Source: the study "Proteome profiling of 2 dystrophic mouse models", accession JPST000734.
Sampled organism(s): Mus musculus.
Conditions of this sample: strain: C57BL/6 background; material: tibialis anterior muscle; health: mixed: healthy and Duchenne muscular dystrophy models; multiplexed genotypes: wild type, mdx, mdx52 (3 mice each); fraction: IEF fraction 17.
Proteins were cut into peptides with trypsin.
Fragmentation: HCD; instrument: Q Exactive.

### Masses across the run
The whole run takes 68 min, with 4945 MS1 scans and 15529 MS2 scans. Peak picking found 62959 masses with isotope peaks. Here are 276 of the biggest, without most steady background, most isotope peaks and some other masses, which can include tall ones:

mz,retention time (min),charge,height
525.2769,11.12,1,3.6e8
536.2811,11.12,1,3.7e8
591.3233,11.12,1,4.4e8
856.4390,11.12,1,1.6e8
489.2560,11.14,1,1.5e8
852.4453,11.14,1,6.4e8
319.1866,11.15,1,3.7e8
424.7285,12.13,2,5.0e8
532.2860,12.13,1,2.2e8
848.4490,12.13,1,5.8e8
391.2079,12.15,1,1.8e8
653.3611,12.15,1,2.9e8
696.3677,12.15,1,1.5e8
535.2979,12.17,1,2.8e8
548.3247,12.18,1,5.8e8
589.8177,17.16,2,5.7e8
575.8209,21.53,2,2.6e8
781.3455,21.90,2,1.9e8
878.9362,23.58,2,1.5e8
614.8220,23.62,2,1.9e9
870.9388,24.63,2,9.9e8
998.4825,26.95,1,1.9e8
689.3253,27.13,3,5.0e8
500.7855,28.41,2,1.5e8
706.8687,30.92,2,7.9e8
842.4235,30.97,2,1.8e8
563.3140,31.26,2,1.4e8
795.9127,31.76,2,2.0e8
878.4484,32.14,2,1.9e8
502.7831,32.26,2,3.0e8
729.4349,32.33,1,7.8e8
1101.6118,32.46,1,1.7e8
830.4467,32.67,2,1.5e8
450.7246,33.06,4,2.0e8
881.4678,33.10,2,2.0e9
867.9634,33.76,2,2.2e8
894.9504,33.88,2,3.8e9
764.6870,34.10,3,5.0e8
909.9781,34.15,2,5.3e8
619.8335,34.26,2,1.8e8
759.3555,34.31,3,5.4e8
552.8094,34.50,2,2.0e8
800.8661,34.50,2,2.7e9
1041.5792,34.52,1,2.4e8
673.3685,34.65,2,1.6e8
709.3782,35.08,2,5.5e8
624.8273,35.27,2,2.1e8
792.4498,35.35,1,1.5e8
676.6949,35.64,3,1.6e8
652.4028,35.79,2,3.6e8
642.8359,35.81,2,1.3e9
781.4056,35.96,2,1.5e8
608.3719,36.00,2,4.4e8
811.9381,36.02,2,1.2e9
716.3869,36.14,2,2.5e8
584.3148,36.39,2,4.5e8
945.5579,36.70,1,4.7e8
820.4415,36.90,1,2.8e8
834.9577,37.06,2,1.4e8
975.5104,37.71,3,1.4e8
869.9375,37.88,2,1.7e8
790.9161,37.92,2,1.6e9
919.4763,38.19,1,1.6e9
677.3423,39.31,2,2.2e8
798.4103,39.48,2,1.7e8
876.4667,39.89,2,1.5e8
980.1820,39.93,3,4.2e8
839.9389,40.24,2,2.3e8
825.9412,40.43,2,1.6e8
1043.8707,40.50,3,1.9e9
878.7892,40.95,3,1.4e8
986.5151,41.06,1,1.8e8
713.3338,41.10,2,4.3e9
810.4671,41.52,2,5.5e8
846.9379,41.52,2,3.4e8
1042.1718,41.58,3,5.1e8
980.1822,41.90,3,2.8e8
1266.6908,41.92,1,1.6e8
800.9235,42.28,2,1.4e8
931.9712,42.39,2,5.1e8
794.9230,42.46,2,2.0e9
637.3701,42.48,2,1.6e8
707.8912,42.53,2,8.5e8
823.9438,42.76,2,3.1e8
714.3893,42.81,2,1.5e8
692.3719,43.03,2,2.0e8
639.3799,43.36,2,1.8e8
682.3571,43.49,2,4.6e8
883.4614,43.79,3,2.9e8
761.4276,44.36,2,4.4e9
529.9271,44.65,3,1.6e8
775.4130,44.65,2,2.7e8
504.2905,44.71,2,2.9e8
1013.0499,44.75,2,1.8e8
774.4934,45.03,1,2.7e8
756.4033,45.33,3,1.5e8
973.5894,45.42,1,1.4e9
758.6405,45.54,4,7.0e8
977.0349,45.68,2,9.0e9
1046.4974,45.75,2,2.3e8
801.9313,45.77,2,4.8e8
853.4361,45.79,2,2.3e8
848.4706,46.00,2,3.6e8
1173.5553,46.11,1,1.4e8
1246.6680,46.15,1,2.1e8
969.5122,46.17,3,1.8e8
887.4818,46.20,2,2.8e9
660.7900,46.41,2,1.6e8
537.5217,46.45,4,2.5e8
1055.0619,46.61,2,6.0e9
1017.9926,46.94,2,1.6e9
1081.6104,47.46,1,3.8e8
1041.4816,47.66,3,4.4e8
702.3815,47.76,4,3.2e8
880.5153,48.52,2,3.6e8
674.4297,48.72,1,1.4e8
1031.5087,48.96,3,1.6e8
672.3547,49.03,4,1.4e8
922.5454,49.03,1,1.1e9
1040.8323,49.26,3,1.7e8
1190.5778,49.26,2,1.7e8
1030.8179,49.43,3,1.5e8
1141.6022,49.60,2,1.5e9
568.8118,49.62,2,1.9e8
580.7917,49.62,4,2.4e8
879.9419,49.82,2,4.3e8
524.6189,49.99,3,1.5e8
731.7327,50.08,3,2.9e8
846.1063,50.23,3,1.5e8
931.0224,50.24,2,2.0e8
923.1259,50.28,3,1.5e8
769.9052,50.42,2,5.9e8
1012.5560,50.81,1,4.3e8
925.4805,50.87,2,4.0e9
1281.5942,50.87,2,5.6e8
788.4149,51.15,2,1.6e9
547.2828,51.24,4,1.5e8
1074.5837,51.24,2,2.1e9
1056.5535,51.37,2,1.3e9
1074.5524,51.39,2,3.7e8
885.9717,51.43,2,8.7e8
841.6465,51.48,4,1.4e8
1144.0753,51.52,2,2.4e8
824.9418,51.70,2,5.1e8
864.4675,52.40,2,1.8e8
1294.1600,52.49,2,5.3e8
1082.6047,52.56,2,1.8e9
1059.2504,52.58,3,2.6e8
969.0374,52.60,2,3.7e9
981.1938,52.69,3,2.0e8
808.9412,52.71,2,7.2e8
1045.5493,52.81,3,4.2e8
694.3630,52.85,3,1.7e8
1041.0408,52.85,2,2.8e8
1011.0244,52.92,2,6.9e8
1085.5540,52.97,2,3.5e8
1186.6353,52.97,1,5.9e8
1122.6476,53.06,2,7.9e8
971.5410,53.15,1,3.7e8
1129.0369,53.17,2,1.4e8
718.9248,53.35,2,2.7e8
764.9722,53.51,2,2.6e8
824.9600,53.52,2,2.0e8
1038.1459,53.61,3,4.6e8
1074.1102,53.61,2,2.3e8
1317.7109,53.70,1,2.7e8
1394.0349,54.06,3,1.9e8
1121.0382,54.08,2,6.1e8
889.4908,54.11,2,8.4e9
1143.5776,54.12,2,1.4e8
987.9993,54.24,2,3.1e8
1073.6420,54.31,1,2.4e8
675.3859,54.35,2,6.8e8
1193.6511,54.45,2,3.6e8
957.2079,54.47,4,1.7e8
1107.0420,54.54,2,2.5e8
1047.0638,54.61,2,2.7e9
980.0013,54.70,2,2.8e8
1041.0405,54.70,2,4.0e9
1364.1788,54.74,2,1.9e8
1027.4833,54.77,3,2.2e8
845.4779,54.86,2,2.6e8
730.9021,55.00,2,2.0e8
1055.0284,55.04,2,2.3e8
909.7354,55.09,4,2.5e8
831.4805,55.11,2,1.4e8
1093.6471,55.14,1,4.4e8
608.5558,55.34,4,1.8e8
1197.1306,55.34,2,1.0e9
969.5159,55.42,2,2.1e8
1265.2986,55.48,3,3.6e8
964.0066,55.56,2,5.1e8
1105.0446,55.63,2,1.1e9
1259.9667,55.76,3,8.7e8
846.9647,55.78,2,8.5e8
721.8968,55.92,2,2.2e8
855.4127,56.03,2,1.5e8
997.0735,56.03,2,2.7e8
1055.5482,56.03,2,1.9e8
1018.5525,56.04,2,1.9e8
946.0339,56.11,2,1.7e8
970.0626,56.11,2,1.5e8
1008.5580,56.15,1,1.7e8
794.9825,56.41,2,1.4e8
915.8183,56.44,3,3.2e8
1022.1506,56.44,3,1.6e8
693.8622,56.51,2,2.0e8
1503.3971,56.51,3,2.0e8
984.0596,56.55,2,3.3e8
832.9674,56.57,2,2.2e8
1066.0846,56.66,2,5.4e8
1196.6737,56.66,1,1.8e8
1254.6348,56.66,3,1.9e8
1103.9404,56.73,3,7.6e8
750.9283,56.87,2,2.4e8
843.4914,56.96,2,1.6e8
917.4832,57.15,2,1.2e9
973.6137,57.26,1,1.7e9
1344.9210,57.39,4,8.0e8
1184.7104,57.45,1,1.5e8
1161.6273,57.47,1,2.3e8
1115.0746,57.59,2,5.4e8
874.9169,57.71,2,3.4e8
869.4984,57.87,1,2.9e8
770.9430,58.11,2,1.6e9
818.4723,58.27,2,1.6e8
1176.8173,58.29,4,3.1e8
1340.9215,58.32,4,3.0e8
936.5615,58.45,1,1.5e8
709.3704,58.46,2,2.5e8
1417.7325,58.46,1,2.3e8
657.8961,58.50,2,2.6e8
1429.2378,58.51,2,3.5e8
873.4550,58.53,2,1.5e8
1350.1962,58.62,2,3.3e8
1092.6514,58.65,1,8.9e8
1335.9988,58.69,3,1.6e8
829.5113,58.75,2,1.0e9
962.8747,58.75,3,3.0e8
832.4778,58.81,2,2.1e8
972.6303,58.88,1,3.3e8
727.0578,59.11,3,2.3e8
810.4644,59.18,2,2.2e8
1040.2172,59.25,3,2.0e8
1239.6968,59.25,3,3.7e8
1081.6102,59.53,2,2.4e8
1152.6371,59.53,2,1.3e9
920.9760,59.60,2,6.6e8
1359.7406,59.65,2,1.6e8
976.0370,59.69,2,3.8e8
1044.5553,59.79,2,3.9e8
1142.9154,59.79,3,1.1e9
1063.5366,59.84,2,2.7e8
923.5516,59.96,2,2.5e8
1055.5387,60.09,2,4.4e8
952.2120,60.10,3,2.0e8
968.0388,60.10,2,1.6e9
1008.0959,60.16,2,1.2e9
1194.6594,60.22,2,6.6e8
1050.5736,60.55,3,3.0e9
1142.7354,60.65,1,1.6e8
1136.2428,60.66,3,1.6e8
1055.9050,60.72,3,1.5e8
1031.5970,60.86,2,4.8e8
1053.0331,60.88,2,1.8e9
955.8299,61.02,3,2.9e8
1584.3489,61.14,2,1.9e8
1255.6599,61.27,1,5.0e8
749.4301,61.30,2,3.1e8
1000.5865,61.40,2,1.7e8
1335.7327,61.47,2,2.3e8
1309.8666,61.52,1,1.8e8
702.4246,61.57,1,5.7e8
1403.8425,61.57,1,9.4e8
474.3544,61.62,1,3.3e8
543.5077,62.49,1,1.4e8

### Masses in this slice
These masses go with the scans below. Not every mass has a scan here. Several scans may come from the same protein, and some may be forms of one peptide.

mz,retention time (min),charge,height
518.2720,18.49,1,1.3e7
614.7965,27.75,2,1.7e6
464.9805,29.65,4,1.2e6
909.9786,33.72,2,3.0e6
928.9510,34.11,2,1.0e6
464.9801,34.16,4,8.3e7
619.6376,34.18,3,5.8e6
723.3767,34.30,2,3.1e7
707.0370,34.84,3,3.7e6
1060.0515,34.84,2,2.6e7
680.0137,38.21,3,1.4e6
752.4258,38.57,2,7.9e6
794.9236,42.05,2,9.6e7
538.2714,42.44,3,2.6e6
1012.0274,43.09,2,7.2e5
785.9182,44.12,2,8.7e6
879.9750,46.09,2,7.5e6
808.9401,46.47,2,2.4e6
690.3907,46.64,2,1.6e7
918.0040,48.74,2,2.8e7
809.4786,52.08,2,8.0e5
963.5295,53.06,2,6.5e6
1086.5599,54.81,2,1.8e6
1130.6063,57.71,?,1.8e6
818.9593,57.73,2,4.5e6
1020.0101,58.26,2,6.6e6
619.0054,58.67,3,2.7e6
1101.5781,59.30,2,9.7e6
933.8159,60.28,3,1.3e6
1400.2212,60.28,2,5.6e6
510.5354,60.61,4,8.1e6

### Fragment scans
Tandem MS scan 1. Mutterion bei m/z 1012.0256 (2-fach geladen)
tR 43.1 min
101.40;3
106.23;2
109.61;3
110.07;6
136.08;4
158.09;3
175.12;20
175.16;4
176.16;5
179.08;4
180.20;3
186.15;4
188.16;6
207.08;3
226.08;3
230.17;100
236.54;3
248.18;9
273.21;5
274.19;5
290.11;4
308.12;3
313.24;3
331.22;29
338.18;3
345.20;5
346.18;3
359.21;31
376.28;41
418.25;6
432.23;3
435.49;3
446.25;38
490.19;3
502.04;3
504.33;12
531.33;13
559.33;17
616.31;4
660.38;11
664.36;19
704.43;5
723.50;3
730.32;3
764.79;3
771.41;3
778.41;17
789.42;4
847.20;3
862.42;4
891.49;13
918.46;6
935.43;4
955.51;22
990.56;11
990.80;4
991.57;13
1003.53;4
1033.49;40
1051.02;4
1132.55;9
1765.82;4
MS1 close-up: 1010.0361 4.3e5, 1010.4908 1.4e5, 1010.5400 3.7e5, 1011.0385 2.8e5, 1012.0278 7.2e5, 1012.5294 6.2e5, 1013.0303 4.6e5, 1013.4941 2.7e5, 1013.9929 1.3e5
Assignments: y1 376.28 | y2 504.33 | y3 664.36 | y4 778.41 | y5 891.49 | y6 990.56 | b1 359.21 | b2 446.25 | b3 559.33 | b4 660.38 | b5 789.42 | b6 918.46 | b7 1033.49 | b8 1132.55 | b5-18 771.41 | a1 331.22 | a2 418.25 | a3 531.33 | whole tag 230.17 | y6 13C 991.57
Top candidate: [+229.1629]-ESLTEEDVLNC[+57.0215]QK[+229.1629]
Estimated probability: 0.99
Also possible: none

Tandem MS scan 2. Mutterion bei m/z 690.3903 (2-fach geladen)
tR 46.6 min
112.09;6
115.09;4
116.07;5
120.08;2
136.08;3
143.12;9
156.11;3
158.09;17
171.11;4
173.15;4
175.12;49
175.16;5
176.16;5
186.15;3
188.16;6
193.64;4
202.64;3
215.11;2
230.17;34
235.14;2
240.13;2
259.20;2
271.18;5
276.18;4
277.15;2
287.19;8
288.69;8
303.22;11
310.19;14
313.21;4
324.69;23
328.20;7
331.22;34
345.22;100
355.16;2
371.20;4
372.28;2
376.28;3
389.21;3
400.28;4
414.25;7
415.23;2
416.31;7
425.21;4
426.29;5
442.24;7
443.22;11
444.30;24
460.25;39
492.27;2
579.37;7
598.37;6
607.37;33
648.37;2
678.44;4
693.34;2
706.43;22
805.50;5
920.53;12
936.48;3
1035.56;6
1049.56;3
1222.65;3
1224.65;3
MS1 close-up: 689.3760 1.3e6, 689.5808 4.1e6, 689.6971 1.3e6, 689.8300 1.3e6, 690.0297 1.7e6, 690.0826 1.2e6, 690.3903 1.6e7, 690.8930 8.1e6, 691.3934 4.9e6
Assignments: y1 175.12 | y3 345.22 | y4 460.25 | y8 936.48 | y9 1049.56 | b1 331.22 | b2 444.30 | b3 607.37 | b4 706.43 | b5 805.50 | b6 920.53 | b7 1035.56 | y1-17 158.09 | y2-17 271.18 | y3-17 328.20 | y4-18 442.24 | y4-17 443.22 | b2-18 426.29 | a1 303.22 | a2 416.31 | a3 579.37 | a4 678.44 | internal GL-28 143.12 | internal GL 171.11 | internal IY 277.15 | R-17 immonium 112.09 | Y immonium 136.08 | whole tag 230.17
Top candidate: [+229.1629]-TIYVVDN[+0.9840]GLR
Estimated probability: 0.99
Also possible: none

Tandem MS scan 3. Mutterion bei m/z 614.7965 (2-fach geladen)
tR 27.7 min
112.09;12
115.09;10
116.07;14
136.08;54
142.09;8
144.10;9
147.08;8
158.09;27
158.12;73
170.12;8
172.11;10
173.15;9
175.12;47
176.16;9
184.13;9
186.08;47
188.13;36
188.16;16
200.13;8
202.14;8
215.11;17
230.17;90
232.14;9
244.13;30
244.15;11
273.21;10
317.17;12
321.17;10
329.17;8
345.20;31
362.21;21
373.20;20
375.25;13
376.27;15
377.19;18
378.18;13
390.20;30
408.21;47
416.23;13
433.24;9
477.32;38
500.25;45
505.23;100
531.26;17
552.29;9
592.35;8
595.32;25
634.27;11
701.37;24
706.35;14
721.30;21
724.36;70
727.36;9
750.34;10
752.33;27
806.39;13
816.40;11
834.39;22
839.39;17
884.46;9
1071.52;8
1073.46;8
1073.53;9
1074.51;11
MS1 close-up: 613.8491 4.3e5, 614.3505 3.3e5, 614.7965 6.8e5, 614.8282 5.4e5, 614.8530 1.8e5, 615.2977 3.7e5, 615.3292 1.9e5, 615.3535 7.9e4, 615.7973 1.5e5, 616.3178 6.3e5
Assignments: y1 175.12 | y2 232.14 | y5 595.32 | y6 724.36 | y7 839.39 | b1 390.20 | b2 505.23 | b3 634.27 | b4 721.30 | b5 834.39 | y1-17 158.09 | y2-17 215.11 | y3-18 377.19 | y3-17 378.18 | y6-18 706.35 | a1 362.21 | a5 806.39 | R-17 immonium 112.09 | Y immonium 136.08 | whole tag 230.17
Top candidate: [+229.1629]-C[+57.0215]N[+0.9840]ESLYGR
Estimated probability: 0.99
Also possible: none

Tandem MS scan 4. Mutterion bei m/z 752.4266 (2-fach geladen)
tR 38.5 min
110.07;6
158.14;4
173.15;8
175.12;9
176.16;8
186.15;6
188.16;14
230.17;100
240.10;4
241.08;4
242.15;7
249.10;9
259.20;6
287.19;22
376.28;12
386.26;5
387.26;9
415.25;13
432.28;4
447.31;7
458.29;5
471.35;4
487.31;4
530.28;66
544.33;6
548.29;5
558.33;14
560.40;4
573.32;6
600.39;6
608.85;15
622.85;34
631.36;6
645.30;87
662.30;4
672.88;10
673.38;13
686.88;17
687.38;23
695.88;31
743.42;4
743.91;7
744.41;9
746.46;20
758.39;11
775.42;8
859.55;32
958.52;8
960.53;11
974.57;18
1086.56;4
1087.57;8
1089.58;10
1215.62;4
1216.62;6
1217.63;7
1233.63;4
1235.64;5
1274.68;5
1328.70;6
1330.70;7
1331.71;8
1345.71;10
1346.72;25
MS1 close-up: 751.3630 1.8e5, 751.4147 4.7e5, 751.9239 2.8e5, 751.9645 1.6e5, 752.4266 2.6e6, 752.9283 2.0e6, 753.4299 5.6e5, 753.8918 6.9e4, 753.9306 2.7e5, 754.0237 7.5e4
Assignments: y4 746.46 | y5 859.55 | y6 974.57 | b1 287.19 | b2 415.25 | b3 530.28 | b4 645.30 | b5 758.39 | b6^2+ 558.33 | b7^2+ 622.85 | b8^2+ 686.88 | y2-18 242.15 | a1 259.20 | a2 387.26 | p-18^2+ 743.42 | p-17^2+ 743.91 | internal LK[+229.1629] 471.35 | internal K[+229.1629]E 487.31 | internal LK[+229.1629]E 600.39 | whole tag 230.17 | b8^2+ 13C 687.38 | p-17^2+ 13C 744.41
Top candidate: [+229.1629]-GQDDLK[+229.1629]EQL
Estimated probability: 0.99
Also possible: none

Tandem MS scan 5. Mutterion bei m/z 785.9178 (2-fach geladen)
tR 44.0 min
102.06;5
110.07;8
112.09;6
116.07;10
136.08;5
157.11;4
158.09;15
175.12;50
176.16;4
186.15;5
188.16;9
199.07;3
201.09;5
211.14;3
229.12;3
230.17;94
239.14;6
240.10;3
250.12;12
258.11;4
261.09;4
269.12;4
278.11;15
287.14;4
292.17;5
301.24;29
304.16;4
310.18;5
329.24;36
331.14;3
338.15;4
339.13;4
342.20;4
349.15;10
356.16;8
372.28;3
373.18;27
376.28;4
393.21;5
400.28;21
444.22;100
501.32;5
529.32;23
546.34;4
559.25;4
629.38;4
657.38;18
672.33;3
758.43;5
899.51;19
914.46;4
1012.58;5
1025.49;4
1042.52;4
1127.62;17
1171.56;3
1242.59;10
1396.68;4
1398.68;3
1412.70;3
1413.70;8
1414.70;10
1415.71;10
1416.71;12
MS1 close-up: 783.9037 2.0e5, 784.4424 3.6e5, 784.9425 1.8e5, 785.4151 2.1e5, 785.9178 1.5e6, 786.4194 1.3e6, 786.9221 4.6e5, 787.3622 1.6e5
Assignments: y1 175.12 | y2 304.16 | y3 373.18 | y4 444.22 | y5 559.25 | y6 672.33 | y7^2+ 393.21 | y8 914.46 | y9 1042.52 | y10 1171.56 | y11 1242.59 | b1 329.24 | b2 400.28 | b3 529.32 | b4 657.38 | b6 899.51 | b7 1012.58 | b8 1127.62 | y1-18 157.11 | y1-17 158.09 | y2-17 287.14 | y3-17 356.16 | y9-17 1025.49 | a1 301.24 | a2 372.28 | a3 501.32 | a4 629.38 | internal S[-18.0106]E 199.07 | internal AE 201.09 | internal LD 229.12 | internal EQ-18 240.10 | internal EQ 258.11 | internal LLD 342.20 | E immonium 102.06 | R-17 immonium 112.09 | whole tag 230.17
Top candidate: [+229.1629]-VAEQELLDAS[-18.0106]ER
Estimated probability: 0.85
Also possible: none

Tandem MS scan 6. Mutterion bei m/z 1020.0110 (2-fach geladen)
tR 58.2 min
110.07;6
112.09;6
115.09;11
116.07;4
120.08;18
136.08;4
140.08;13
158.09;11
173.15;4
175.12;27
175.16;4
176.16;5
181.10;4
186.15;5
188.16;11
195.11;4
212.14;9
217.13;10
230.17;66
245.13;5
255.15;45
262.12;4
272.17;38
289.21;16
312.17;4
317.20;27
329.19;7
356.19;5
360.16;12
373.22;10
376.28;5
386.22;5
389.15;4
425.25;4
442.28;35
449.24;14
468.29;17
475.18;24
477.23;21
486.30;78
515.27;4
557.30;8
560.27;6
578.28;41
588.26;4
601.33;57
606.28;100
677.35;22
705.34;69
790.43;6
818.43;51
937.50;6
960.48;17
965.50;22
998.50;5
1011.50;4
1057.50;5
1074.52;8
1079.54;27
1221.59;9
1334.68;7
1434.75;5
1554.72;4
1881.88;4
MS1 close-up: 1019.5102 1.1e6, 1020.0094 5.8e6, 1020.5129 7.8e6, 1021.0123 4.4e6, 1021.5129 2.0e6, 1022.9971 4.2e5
Assignments: y1 175.12 | y2 272.17 | y3 373.22 | y4 486.30 | y5 601.33 | y8 960.48 | y9 1074.52 | y10 1221.59 | y11 1334.68 | b1 317.20 | b2 477.23 | b3 606.28 | b4 705.34 | b5 818.43 | b6 965.50 | b7 1079.54 | y1-17 158.09 | y2-17 255.15 | y3-17 356.19 | y4-18 468.29 | y9-17 1057.50 | b3-18 588.26 | a1 289.21 | a2 449.24 | a3 578.28 | a4 677.35 | a5 790.43 | a6 937.50 | p-17^2+ 1011.50 | internal PF-28 217.13 | internal PF 245.13 | internal FN 262.12 | internal PFD 360.16 | internal C[+57.0215]EV 389.15 | internal PFDD 475.18 | R-17 immonium 112.09 | F immonium 120.08 | whole tag 230.17
Top candidate: [+229.1629]-SC[+57.0215]EVLFNPFDDITPR
Estimated probability: 0.99
Also possible: none

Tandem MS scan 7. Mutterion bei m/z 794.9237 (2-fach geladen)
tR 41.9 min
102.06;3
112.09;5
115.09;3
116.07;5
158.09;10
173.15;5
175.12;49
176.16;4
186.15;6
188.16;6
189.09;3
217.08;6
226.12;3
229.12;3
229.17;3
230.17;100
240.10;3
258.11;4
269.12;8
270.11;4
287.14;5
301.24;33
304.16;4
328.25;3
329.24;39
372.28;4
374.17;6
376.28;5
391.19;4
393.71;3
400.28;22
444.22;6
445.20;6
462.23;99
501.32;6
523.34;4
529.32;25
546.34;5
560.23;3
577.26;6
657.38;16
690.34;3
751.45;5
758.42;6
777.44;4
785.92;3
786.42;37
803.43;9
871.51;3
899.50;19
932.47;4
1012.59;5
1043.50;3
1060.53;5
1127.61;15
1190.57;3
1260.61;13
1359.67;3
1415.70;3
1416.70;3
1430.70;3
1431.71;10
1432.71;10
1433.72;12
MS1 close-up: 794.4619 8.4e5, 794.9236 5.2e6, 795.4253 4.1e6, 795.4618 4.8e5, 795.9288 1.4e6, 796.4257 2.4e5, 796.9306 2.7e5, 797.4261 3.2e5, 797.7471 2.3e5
Compared with scan 5, this peptide measures about 18.01 Da heavier. Shared peaks include that scan's b2, b3, b4, b6, b7, b8, y1 and y2. Shifted by that mass: scan 5's y3 to 391.19, y4 to 462.23, y5 to 577.26, y6 to 690.34, y8 to 932.47.
Assignments: y1 175.12 | y2 304.16 | y3 391.19 | y4 462.23 | y5 577.26 | y6 690.34 | y7 803.43 | y8 932.47 | y9 1060.53 | y11 1260.61 | b1 329.24 | b2 400.28 | b3 529.32 | b4 657.38 | b5 786.42 | b6 899.50 | b7 1012.59 | b8 1127.61 | y1-17 158.09 | y2-17 287.14 | y3-17 374.17 | y4-18 444.22 | y4-17 445.20 | y5-17 560.23 | y9-17 1043.50 | a1 301.24 | a2 372.28 | a3 501.32 | a5 758.42 | a6 871.51 | p-18^2+ 785.92 | internal SE-28 189.09 | internal SE 217.08 | internal LD 229.12 | internal EQ-18 240.10 | internal EQ 258.11 | E immonium 102.06 | R-17 immonium 112.09 | whole tag 230.17
Top candidate: [+229.1629]-VAEQELLDASER
Estimated probability: 0.99
Also possible: none

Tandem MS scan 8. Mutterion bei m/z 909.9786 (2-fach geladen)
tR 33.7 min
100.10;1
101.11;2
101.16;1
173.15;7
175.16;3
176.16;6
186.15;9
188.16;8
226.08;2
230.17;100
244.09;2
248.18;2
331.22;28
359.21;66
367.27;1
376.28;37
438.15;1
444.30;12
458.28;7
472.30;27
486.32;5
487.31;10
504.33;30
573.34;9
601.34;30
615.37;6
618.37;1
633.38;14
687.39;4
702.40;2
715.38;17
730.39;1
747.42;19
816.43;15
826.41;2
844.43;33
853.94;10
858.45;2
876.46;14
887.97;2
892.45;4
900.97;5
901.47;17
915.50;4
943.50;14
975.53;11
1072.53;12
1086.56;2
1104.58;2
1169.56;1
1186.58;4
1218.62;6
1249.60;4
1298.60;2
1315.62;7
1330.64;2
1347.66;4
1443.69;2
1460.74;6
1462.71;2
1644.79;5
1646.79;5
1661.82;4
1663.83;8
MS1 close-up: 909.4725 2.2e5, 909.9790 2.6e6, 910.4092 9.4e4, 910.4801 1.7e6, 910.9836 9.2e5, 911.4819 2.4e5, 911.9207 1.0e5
Assignments: y1 376.28 | y2 504.33 | y3 633.38 | y4 747.42 | y5 876.46 | y6 975.53 | y7 1104.58 | y8 1218.62 | y9 1347.66 | y10 1460.74 | b1 359.21 | b2 472.30 | b3 601.34 | b4 715.38 | b5 844.43 | b6 943.50 | b7 1072.53 | b8 1186.58 | b9 1315.62 | b10 1443.69 | y2-18 486.32 | y2-17 487.31 | y3-18 615.37 | y4-17 730.39 | y5-18 858.45 | y7-18 1086.56 | y9-17 1330.64 | b5-18 826.41 | b8-17 1169.56 | b9-17 1298.60 | a1 331.22 | a2 444.30 | a3 573.34 | a4 687.39 | a5 816.43 | a6 915.50 | p-18^2+ 900.97 | p-17^2+ 901.47 | internal EN-18 226.08 | internal EN 244.09 | whole tag 230.17
Top candidate: [+229.1629]-ELENEVENEQK[+229.1629]
Estimated probability: 0.99
Also possible: none

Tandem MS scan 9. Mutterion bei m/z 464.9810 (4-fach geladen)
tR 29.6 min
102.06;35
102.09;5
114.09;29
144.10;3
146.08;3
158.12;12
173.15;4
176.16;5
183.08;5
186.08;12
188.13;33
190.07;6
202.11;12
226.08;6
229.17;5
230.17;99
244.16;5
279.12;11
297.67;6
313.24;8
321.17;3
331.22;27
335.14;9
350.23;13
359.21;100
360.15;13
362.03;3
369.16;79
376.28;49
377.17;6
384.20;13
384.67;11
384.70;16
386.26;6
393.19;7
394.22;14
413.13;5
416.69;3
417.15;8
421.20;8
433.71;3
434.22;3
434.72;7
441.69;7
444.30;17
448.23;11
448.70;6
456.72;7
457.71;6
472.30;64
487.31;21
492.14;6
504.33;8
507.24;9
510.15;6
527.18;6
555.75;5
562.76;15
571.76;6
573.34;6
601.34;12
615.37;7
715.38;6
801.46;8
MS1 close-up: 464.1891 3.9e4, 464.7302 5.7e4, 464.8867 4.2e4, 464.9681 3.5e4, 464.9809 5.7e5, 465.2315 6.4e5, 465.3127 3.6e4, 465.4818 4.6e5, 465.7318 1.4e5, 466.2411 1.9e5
Relative to scan 8, the neutral mass is about 37.95 Da heavier. The peaks in common include that scan's b1, b2, b3, b4, y1 and y2.
Assignments: y1 376.28 | y2 504.33 | y4^2+ 393.19 | y5^2+ 457.71 | y6^2+ 507.24 | y7^2+ 571.76 | b1 359.21 | b2 472.30 | b3 601.34 | b4 715.38 | y2-17 487.31 | y2-17^2+ 244.16 | y4-17^2+ 384.67 | y5-18^2+ 448.70 | y7-18^2+ 562.76 | a1 331.22 | a2 444.30 | a3 573.34 | internal VENE[+37.9469] 510.15 | E immonium 102.06 | whole tag 230.17
Top candidate: [+229.1629]-ELENEVENEQK[+229.1629] and a calcium ion in place of two protons (+37.947 Da), position not fixed by the fragments
Estimated probability: 0.90
Also possible: none

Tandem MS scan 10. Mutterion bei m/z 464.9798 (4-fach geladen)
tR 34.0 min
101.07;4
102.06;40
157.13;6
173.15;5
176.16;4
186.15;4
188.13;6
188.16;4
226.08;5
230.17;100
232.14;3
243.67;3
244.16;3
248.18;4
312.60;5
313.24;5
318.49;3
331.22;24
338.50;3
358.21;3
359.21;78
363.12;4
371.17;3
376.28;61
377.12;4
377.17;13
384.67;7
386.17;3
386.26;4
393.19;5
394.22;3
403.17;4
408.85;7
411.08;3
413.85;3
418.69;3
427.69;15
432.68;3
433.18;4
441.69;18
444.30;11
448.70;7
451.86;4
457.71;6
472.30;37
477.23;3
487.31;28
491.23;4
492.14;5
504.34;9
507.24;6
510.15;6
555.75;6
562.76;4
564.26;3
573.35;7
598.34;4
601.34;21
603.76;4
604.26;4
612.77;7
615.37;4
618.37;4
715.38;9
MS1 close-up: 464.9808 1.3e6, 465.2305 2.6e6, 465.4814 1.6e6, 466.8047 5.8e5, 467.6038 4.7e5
The same precursor as scan 9, but 4 min later. A modification may sit on another residue here, which would move the fragments between the two sites. Recurring here: that scan's b1, b2, b3, b4, y1, y2, y5^2+ and y6^2+.
Assignments: y1 376.28 | y2 504.34 | y5^2+ 457.71 | y6^2+ 507.24 | b1 359.21 | b2 472.30 | b3 601.34 | b4 715.38 | y2-17 487.31 | y2-17^2+ 244.16 | y3-18 615.37 | y5-18^2+ 448.70 | y7-18^2+ 562.76 | a1 331.22 | a2 444.30 | a3 573.35 | internal E[+37.9469]NE 411.08 | internal NEVE[+37.9469] 510.15 | Q immonium 101.07 | E immonium 102.06 | whole tag 230.17
Top candidate: [+229.1629]-ELENEVENEQK[+229.1629] and a calcium ion in place of two protons (+37.947 Da), position not fixed by the fragments
Estimated probability: 0.90
Also possible: none

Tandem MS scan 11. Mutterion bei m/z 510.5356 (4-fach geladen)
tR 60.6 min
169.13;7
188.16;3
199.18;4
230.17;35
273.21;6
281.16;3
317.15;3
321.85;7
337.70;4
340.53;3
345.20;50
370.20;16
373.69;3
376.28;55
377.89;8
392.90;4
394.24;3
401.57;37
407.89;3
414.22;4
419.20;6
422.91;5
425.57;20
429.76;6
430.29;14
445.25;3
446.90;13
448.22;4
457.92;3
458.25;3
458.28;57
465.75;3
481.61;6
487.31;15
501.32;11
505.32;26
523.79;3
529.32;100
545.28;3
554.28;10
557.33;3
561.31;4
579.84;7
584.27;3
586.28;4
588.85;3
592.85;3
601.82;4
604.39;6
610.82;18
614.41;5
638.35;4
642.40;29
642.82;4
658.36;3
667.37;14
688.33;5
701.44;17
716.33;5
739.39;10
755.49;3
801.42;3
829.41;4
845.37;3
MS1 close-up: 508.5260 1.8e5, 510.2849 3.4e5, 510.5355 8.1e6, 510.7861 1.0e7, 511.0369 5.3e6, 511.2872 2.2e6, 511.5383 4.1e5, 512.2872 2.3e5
Assignments: y1 376.28 | y2 505.32 | y3 604.39 | y4 701.44 | y8^2+ 586.28 | y9^2+ 642.82 | b1 345.20 | b2 458.28 | b3 529.32 | b4 642.40 | b5 755.49 | y2-18 487.31 | y5-17^2+ 419.20 | y8-64^2+ 554.28 | y9-64^2+ 610.82 | a2 430.29 | a3 501.32 | a4 614.41 | whole tag 230.17
Top candidate: [+229.1629]-DLAILLGM[+15.9949]LDPVEK[+229.1629], carrying a calcium ion in place of two protons (+37.947 Da) at an undetermined site
Estimated probability: 0.90
Also possible: none

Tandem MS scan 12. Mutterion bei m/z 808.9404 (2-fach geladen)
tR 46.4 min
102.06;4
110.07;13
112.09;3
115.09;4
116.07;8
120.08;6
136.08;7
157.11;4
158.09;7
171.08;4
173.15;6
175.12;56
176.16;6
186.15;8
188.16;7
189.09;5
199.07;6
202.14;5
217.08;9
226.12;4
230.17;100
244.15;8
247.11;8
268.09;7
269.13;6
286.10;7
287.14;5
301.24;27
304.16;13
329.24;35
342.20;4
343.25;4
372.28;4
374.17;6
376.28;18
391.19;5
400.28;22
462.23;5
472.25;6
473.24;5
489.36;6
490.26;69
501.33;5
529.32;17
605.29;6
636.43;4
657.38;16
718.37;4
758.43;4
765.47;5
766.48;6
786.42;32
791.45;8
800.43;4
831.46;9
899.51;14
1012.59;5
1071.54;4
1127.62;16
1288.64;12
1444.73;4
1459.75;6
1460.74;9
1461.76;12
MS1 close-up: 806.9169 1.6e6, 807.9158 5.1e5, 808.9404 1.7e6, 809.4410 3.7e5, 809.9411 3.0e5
Against scan 7, this peptide measures about 28.03 Da heavier. Recurring here: that scan's b1, b2, b3, b4, b5, b6, b7 and b8. Moved by the same mass: that scan's y4 to 490.26, y5 to 605.29, y6 to 718.37, y7 to 831.46, y11 to 1288.64.
Assignments: y4 490.26 | y5 605.29 | y6 718.37 | y7 831.46 | y11 1288.64 | b1 329.24 | b2 400.28 | b3 529.32 | b4 657.38 | b5 786.42 | b6 899.51 | b7 1012.59 | b8 1127.62 | y4-18 472.25 | y4-17 473.24 | y9-17 1071.54 | a1 301.24 | a2 372.28 | a3 501.33 | a5 758.43 | p-17^2+ 800.43 | internal LLD 342.20 | E immonium 102.06 | whole tag 230.17
Top candidate: [+229.1629]-VAEQELLDASE[+14.0157]R[+14.0157]
Estimated probability: 0.65
Also possible: [+229.1629]-VAEQELLD[+14.0157]ASE[+14.0157]R (0.20)

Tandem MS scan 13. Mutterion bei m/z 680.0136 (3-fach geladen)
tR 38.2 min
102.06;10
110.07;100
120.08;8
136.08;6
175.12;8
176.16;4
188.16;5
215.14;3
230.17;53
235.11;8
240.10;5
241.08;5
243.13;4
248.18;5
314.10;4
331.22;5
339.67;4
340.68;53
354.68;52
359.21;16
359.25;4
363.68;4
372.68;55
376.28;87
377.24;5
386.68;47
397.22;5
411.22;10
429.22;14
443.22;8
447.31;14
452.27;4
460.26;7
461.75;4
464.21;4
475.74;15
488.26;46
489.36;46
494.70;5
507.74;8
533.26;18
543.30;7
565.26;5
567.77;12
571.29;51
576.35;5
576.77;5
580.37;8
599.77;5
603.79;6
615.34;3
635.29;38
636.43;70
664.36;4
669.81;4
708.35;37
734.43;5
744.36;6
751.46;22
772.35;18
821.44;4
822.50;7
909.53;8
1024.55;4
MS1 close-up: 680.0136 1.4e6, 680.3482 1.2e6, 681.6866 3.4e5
Assignments: y1 376.28 | y2 489.36 | y3 636.43 | y4 751.46 | y5 822.50 | y6 909.53 | y7 1024.55 | b1 359.21 | b2 488.26 | b3 635.29 | b4 772.35 | b4^2+ 386.68 | b5^2+ 443.22 | b6^2+ 507.74 | b7^2+ 565.26 | y1-17 359.25 | y4-17 734.43 | b3-64 571.29 | b4-64 708.35 | b5-64 821.44 | b8-18^2+ 599.77 | a1 331.22 | a2 460.26 | a4 744.36 | internal LE-28 215.14 | internal LE 243.13 | E immonium 102.06 | H immonium 110.07 | F immonium 120.08 | whole tag 230.17
Top candidate: [+229.1629]-EEM[+15.9949]HLEDSAN[+0.9840]FIK[+229.1629]
Estimated probability: 0.99
Also possible: none

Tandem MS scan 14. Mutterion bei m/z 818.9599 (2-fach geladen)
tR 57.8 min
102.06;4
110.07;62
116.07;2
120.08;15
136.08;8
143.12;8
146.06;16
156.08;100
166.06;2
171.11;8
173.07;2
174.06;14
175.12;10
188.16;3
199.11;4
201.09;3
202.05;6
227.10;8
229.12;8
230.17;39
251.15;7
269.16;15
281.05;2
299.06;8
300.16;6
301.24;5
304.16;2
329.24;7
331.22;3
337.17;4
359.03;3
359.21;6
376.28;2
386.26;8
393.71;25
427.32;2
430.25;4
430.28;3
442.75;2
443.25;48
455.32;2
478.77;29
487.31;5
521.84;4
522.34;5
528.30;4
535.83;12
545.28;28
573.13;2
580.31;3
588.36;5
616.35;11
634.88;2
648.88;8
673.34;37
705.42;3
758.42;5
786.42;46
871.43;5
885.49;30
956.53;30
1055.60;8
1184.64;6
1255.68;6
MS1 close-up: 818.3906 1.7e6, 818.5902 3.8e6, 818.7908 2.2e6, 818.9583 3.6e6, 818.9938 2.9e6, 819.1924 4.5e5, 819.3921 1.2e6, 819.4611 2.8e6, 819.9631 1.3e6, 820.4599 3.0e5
Assignments: y1 156.08 | y2 269.16 | b1 359.21 | b2 430.25 | b3 545.28 | b4 673.34 | b5 786.42 | b6 885.49 | b7 956.53 | b8 1055.60 | b9 1184.64 | b10 1255.68 | y2-18 251.15 | a1 331.22 | a5 758.42 | internal VA-28 143.12 | internal VA 171.11 | internal EA 201.09 | internal VE 229.12 | internal AVE 300.16 | E immonium 102.06 | H immonium 110.07 | whole tag 230.17
Top candidate: [+229.1629]-EADQLVAVEALIH
Estimated probability: 0.99
Also possible: none

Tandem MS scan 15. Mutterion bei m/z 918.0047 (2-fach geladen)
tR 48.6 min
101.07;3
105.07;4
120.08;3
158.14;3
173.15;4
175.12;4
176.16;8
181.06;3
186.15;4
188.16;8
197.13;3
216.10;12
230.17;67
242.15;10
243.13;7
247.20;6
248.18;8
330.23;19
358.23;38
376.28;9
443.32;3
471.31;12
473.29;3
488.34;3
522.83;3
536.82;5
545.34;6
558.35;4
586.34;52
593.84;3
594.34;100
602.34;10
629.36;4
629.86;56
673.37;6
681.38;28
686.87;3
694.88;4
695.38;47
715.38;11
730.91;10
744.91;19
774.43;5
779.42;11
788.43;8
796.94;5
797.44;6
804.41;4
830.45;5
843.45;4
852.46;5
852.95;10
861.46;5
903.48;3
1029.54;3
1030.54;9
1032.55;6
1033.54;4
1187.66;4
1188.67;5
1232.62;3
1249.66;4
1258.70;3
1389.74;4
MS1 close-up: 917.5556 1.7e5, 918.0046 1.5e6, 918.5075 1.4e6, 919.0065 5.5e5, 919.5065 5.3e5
Assignments: y9 1249.66 | b1 358.23 | b2 471.31 | b3 586.34 | b4 715.38 | b6 1187.66 | b6^2+ 594.34 | b7 1258.70 | b7^2+ 629.86 | b8 1389.74 | b8^2+ 695.38 | b9^2+ 744.91 | b10^2+ 788.43 | b11^2+ 852.46 | y2-18 242.15 | y2-17 243.13 | b8-17^2+ 686.87 | b10-18^2+ 779.42 | b11-18^2+ 843.45 | a1 330.23 | a2 443.32 | a3 558.35 | internal SQ 216.10 | internal K[+229.1629]D 473.29 | internal DEK[+229.1629] 602.34 | internal EK[+229.1629]DA 673.37 | Q immonium 101.07 | whole tag 230.17 | b11^2+ 13C 852.95 | b6 13C 1188.67
Top candidate: [+229.1629]-QLDEK[+229.1629]DAMVSQL
Estimated probability: 0.99
Also possible: none

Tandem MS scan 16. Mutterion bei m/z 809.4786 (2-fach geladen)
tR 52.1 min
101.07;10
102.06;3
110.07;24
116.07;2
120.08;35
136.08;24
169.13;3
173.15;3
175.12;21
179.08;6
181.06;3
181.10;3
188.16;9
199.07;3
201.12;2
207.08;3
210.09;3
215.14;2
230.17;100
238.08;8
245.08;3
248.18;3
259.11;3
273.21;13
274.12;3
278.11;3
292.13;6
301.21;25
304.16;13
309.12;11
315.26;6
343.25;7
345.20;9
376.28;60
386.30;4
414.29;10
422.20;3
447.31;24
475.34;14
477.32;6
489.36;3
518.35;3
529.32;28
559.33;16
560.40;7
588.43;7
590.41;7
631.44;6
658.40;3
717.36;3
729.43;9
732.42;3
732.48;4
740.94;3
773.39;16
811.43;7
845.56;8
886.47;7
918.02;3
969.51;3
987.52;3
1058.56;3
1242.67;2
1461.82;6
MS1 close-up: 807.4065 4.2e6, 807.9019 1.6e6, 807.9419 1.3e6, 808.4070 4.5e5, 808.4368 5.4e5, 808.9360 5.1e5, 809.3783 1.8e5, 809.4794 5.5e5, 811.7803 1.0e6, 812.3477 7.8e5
Assignments: y1 376.28 | y2 447.31 | y3 560.40 | y4 631.44 | y5 732.48 | y6 845.56 | b1 301.21 | b2 414.29 | b3 529.32 | b5 773.39 | b6 886.47 | b7 987.52 | b8 1058.56 | b10 1242.67 | b7-18 969.51 | a1 273.21 | a2 386.30 | E immonium 102.06 | whole tag 230.17
Top candidate: [+229.1629]-AIDEDLTALAK[+229.1629]
Estimated probability: 0.99
Also possible: none

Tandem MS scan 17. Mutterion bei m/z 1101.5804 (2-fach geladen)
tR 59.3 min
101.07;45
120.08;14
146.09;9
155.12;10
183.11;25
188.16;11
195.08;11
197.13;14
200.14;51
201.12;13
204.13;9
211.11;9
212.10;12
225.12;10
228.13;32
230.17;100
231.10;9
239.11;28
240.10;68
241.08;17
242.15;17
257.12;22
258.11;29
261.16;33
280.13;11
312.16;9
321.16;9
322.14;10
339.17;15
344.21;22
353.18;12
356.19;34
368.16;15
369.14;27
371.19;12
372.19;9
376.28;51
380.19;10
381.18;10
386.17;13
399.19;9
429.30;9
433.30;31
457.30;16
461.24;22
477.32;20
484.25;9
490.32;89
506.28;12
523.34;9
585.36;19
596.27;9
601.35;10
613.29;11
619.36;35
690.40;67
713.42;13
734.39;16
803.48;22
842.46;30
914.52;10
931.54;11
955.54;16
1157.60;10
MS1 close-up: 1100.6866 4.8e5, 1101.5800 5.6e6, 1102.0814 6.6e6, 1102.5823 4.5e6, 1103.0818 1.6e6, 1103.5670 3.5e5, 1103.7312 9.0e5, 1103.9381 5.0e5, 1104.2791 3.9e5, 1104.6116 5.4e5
Assignments: y1 376.28 | y2 433.30 | y3 490.32 | y4 619.36 | y5 690.40 | y6 803.48 | y7 931.54 | b2 228.13 | b3 356.19 | b4 484.25 | b5 613.29 | y4-18 601.35 | y7-17 914.52 | b2-17 211.11 | b3-17 339.17 | b5-17 596.27 | a2 200.14 | internal AEG-18 240.10 | internal AEG 258.11 | internal QEI-18 353.18 | internal QQE-18 368.16 | internal QEI 371.19 | internal QQE 386.17 | Q immonium 101.07 | whole tag 230.17
Top candidate: NLQQEISDLTEQIAEGGK[+229.1629]
Estimated probability: 0.99
Also possible: none

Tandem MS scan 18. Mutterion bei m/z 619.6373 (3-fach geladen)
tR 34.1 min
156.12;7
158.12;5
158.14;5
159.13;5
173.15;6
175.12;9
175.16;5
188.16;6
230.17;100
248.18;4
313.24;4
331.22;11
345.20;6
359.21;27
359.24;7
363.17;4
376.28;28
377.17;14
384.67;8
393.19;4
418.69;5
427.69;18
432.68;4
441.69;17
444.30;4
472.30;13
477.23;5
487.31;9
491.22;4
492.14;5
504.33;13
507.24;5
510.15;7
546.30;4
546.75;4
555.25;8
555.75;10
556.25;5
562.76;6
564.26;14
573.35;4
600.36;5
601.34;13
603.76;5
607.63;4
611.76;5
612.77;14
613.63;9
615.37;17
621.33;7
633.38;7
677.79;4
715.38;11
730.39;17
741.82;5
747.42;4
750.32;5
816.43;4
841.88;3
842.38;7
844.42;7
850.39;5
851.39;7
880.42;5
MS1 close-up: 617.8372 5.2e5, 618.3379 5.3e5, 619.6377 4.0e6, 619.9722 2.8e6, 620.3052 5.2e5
Same neutral mass as scan 10, at another charge and at about the same time. Shared peaks include that scan's b1, b2, b3, b4, y1, y2 and y6^2+.
Assignments: y1 376.28 | y2 504.33 | y3 633.38 | y4 747.42 | y6^2+ 507.24 | b1 359.21 | b2 472.30 | b3 601.34 | b4 715.38 | b5 844.42 | y2-17 487.31 | y3-18 615.37 | y4-17 730.39 | y7-18^2+ 562.76 | a1 331.22 | a2 444.30 | a3 573.35 | a5 816.43 | p-18^3+ 613.63 | internal NEVE[+37.9469] 510.15 | whole tag 230.17
Top candidate: [+229.1629]-ELENEVENEQK[+229.1629] with a calcium ion in place of two protons (+37.947 Da); the site is not settled
Estimated probability: 0.90
Also possible: none

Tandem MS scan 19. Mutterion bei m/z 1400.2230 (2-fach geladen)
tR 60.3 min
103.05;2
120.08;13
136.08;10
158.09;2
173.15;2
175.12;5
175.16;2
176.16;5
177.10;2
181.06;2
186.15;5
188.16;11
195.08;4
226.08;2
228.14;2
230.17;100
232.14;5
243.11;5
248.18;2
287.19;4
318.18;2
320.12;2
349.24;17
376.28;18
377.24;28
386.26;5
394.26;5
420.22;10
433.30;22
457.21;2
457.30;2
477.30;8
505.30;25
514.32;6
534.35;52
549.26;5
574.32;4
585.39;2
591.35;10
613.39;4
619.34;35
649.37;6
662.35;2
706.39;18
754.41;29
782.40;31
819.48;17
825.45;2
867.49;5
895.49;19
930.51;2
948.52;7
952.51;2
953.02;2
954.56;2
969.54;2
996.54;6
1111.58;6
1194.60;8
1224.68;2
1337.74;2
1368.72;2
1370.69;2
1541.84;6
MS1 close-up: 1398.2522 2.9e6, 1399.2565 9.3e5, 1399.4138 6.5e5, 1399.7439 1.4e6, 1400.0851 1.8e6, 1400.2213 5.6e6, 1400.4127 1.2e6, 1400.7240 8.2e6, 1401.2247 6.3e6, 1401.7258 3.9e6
Assignments: y1 376.28 | y2 433.30 | y3 534.35 | y4 649.37 | y5 706.39 | y6 819.48 | y7 948.52 | y8 1111.58 | y9 1224.68 | y10 1337.74 | y12 1541.84 | b1 377.24 | b2 505.30 | b3 619.34 | b4 782.40 | b5 895.49 | b6 996.54 | y7-18 930.51 | b8-64 1194.60 | a1 349.24 | a2 477.30 | a3 591.35 | a4 754.41 | a5 867.49 | internal QN 243.11 | internal GFL 318.18 | internal DGF 320.12 | F immonium 120.08 | Y immonium 136.08 | whole tag 230.17
Top candidate: [+229.1629]-FQNYLTM[+15.9949]DGFLLYELGDTGK[+229.1629]
Estimated probability: 0.99
Also possible: none

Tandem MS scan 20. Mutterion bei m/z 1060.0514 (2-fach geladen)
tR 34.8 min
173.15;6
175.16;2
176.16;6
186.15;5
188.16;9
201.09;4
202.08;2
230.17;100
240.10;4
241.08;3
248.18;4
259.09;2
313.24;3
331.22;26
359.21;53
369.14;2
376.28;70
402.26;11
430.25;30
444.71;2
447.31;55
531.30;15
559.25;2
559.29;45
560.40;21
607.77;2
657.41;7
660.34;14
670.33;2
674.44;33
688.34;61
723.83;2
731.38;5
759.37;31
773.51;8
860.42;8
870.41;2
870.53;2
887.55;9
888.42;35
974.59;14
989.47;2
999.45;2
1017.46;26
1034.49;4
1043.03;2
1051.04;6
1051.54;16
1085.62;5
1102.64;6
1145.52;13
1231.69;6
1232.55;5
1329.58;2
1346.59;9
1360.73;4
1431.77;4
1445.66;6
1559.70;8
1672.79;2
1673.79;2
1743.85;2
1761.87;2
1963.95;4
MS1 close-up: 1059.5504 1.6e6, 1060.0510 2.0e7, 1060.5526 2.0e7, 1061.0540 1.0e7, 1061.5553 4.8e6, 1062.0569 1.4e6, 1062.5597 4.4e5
Assignments: y1 376.28 | y2 447.31 | y3 560.40 | y4 674.44 | y5 773.51 | y6 887.55 | y7 974.59 | y8 1102.64 | y9 1231.69 | y10 1360.73 | y11 1431.77 | b1 359.21 | b2 430.25 | b3 559.29 | b4 688.34 | b5 759.37 | b6 888.42 | b7 1017.46 | b8 1145.52 | b9 1232.55 | b10 1346.59 | b11 1445.66 | b12 1559.70 | b13 1672.79 | y4-17 657.41 | y6-17 870.53 | y8-17 1085.62 | b4-18 670.33 | b6-18 870.41 | b7-18 999.45 | b10-17 1329.58 | a1 331.22 | a2 402.26 | a3 531.30 | a4 660.34 | a5 731.38 | a6 860.42 | a7 989.47 | p-18^2+ 1051.04 | p-17^2+ 1051.54 | internal AE 201.09 | internal SN 202.08 | internal EE-18 241.08 | internal EE 259.09 | whole tag 230.17 | b13 13C 1673.79
Top candidate: [+229.1629]-Q[+0.9840]AEEAEEQSNVNLAK[+229.1629]
Estimated probability: 0.99
Also possible: none

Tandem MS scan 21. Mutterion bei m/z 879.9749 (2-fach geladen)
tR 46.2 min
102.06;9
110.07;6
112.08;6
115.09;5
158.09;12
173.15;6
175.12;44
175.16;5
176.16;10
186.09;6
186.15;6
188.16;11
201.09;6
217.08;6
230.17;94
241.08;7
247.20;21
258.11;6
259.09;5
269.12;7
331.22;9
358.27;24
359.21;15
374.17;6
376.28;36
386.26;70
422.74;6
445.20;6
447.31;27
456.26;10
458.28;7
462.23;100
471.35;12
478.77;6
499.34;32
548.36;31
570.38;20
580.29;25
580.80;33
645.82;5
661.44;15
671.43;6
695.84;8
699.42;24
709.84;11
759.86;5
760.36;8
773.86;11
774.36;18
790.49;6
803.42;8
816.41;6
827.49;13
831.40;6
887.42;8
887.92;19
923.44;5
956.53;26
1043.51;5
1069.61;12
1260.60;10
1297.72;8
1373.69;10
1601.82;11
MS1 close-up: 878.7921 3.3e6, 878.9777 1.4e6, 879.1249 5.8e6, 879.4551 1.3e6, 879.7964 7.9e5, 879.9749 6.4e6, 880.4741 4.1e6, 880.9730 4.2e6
Against scan 7, the neutral mass is about 170.10 Da heavier. Recurring here: that scan's y1, y4 and y7. Moved by the same mass: scan 7's b3 to 699.42 (b4 here), b4 to 827.49 (b5 here), b5 to 956.53 (b6 here), b6 to 1069.61 (b7 here), b8 to 1297.72 (b9 here).
Assignments: y1 175.12 | y4 462.23 | y7 803.42 | y12 1373.69 | b4 699.42 | b5 827.49 | b6 956.53 | b6^2+ 478.77 | b7 1069.61 | b9 1297.72 | y1-17 158.09 | y3-17 374.17 | y4-17 445.20 | y9-17 1043.51 | E immonium 102.06 | whole tag 230.17
Top candidate: [+229.1629]-RVAE[+14.0157]QELLDASER
Estimated probability: 0.75
Also possible: [+229.1629]-R[+14.0157]VAEQELLDASER (0.10)

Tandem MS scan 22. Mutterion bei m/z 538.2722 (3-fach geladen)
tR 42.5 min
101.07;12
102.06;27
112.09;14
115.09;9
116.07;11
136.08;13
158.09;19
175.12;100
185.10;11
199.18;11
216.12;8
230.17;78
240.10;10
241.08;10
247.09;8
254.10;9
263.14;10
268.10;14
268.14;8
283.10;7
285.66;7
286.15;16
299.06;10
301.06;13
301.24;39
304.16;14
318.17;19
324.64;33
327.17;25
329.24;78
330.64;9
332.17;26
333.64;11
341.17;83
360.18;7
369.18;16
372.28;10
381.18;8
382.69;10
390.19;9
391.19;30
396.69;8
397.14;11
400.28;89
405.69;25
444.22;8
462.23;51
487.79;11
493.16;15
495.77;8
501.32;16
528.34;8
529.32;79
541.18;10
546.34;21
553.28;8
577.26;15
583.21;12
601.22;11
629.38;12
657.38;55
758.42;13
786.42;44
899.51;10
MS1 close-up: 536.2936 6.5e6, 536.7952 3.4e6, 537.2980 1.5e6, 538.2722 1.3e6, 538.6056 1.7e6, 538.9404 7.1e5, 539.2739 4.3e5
Assignments: none made
Top candidate: no confident match

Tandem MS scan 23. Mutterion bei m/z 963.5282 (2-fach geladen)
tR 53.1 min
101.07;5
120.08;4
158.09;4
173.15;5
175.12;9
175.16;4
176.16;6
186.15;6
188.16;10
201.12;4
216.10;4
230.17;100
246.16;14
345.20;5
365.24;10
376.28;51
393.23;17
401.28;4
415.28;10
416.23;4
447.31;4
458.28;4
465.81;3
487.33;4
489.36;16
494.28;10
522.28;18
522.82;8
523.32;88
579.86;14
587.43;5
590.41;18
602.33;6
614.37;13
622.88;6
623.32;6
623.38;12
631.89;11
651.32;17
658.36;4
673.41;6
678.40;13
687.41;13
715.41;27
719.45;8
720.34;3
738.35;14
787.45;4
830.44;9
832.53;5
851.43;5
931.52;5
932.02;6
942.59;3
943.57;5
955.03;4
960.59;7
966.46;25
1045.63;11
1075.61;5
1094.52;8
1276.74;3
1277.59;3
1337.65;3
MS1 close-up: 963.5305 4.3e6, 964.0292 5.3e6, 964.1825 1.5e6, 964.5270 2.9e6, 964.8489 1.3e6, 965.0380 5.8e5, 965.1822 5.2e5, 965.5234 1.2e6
Assignments: y1 376.28 | y2 489.36 | y3 590.41 | y4 719.45 | y5 832.53 | y6 960.59 | y7 1075.61 | b1 393.23 | b2 522.28 | b3 651.32 | b4 738.35 | b5 851.43 | b6 966.46 | b7 1094.52 | y6-18 942.59 | y6-17 943.57 | b4-18 720.34 | a1 365.24 | a2 494.28 | a3 623.32 | Q immonium 101.07 | whole tag 230.17
Top candidate: [+229.1629]-YEESLDQLETLK[+229.1629]
Estimated probability: 0.99
Also possible: none

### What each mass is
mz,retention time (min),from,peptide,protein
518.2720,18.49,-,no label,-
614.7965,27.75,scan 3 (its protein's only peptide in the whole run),[+229.1629]-C[+57.0215]N[+0.9840]ESLYGR,Fhl3 (rests on one peptide)
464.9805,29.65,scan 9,[+229.1629]-ELENEVENEQK[+229.1629] with a calcium ion in place of two protons (+37.947 Da) (unlocalised),Myh4
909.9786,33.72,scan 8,[+229.1629]-ELENEVENEQK[+229.1629],Myh4
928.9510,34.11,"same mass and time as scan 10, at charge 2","[+229.1629]-ELENEVENEQK[+229.1629], carrying a calcium ion in place of two protons (+37.947 Da) at an undetermined site",Myh4
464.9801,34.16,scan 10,"[+229.1629]-ELENEVENEQK[+229.1629] plus a calcium ion in place of two protons (+37.947 Da), site not determined",Myh4
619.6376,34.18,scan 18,[+229.1629]-ELENEVENEQK[+229.1629] with a calcium ion in place of two protons (+37.947 Da) (unlocalised),Myh4
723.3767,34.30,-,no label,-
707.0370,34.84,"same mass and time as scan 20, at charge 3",[+229.1629]-Q[+0.9840]AEEAEEQSNVNLAK[+229.1629],Myh4 (or a close relative)
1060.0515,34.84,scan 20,[+229.1629]-Q[+0.9840]AEEAEEQSNVNLAK[+229.1629],Myh4 (or a close relative)
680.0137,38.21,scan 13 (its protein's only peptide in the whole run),[+229.1629]-EEM[+15.9949]HLEDSAN[+0.9840]FIK[+229.1629],Atp2a2 (rests on one peptide)
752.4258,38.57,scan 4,[+229.1629]-GQDDLK[+229.1629]EQL,Myh4
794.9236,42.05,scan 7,[+229.1629]-VAEQELLDASER,Myh4
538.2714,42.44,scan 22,no label,-
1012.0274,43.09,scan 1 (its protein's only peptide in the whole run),[+229.1629]-ESLTEEDVLNC[+57.0215]QK[+229.1629],IntS13 (rests on one peptide)
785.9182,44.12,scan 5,[+229.1629]-VAEQELLDAS[-18.0106]ER,Myh4
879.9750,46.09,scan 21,[+229.1629]-RVAE[+14.0157]QELLDASER (site uncertain),Myh4
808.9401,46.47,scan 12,[+229.1629]-VAEQELLDASE[+14.0157]R[+14.0157] (site uncertain),Myh4
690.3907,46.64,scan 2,[+229.1629]-TIYVVDN[+0.9840]GLR,Unc45b
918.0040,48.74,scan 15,[+229.1629]-QLDEK[+229.1629]DAMVSQL,Myh4
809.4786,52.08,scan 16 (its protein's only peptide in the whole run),[+229.1629]-AIDEDLTALAK[+229.1629],Tnik (rests on one peptide)
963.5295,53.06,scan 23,[+229.1629]-YEESLDQLETLK[+229.1629],Myh4 (or a close relative)
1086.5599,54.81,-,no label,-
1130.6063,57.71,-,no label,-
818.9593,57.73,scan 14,[+229.1629]-EADQLVAVEALIH,Unc45b
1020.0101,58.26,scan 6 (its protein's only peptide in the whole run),[+229.1629]-SC[+57.0215]EVLFNPFDDITPR,Cwc27 (rests on one peptide)
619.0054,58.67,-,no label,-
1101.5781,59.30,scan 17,NLQQEISDLTEQIAEGGK[+229.1629],Myh4 (or a close relative)
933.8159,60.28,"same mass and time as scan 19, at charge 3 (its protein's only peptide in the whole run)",[+229.1629]-FQNYLTM[+15.9949]DGFLLYELGDTGK[+229.1629],Tmx3 (rests on one peptide)
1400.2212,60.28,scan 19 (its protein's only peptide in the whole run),[+229.1629]-FQNYLTM[+15.9949]DGFLLYELGDTGK[+229.1629],Tmx3 (rests on one peptide)
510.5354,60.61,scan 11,[+229.1629]-DLAILLGM[+15.9949]LDPVEK[+229.1629] with a calcium ion in place of two protons (+37.947 Da) (unlocalised),Prdx6

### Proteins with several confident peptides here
- Scans 2 and 14: 2 peptides of Protein unc-45 homolog B (Unc45b, Q8CGY6). These scans cover residues 320-329 and 435-447 of its 931 residues.
- Scans 4, 5, 7, 8, 9, 10, 12, 15, 17, 18, 20, 21 and 23: 8 peptides of Myosin-4 (Myh4, Q5SX39). These scans cover residues 1294-1305, 1492-1503, 1508-1525, 1667-1675, 1704-1716, 1825-1835 and 1885-1899 of its 1939 residues. 3 of the peptides could also come from a close relative.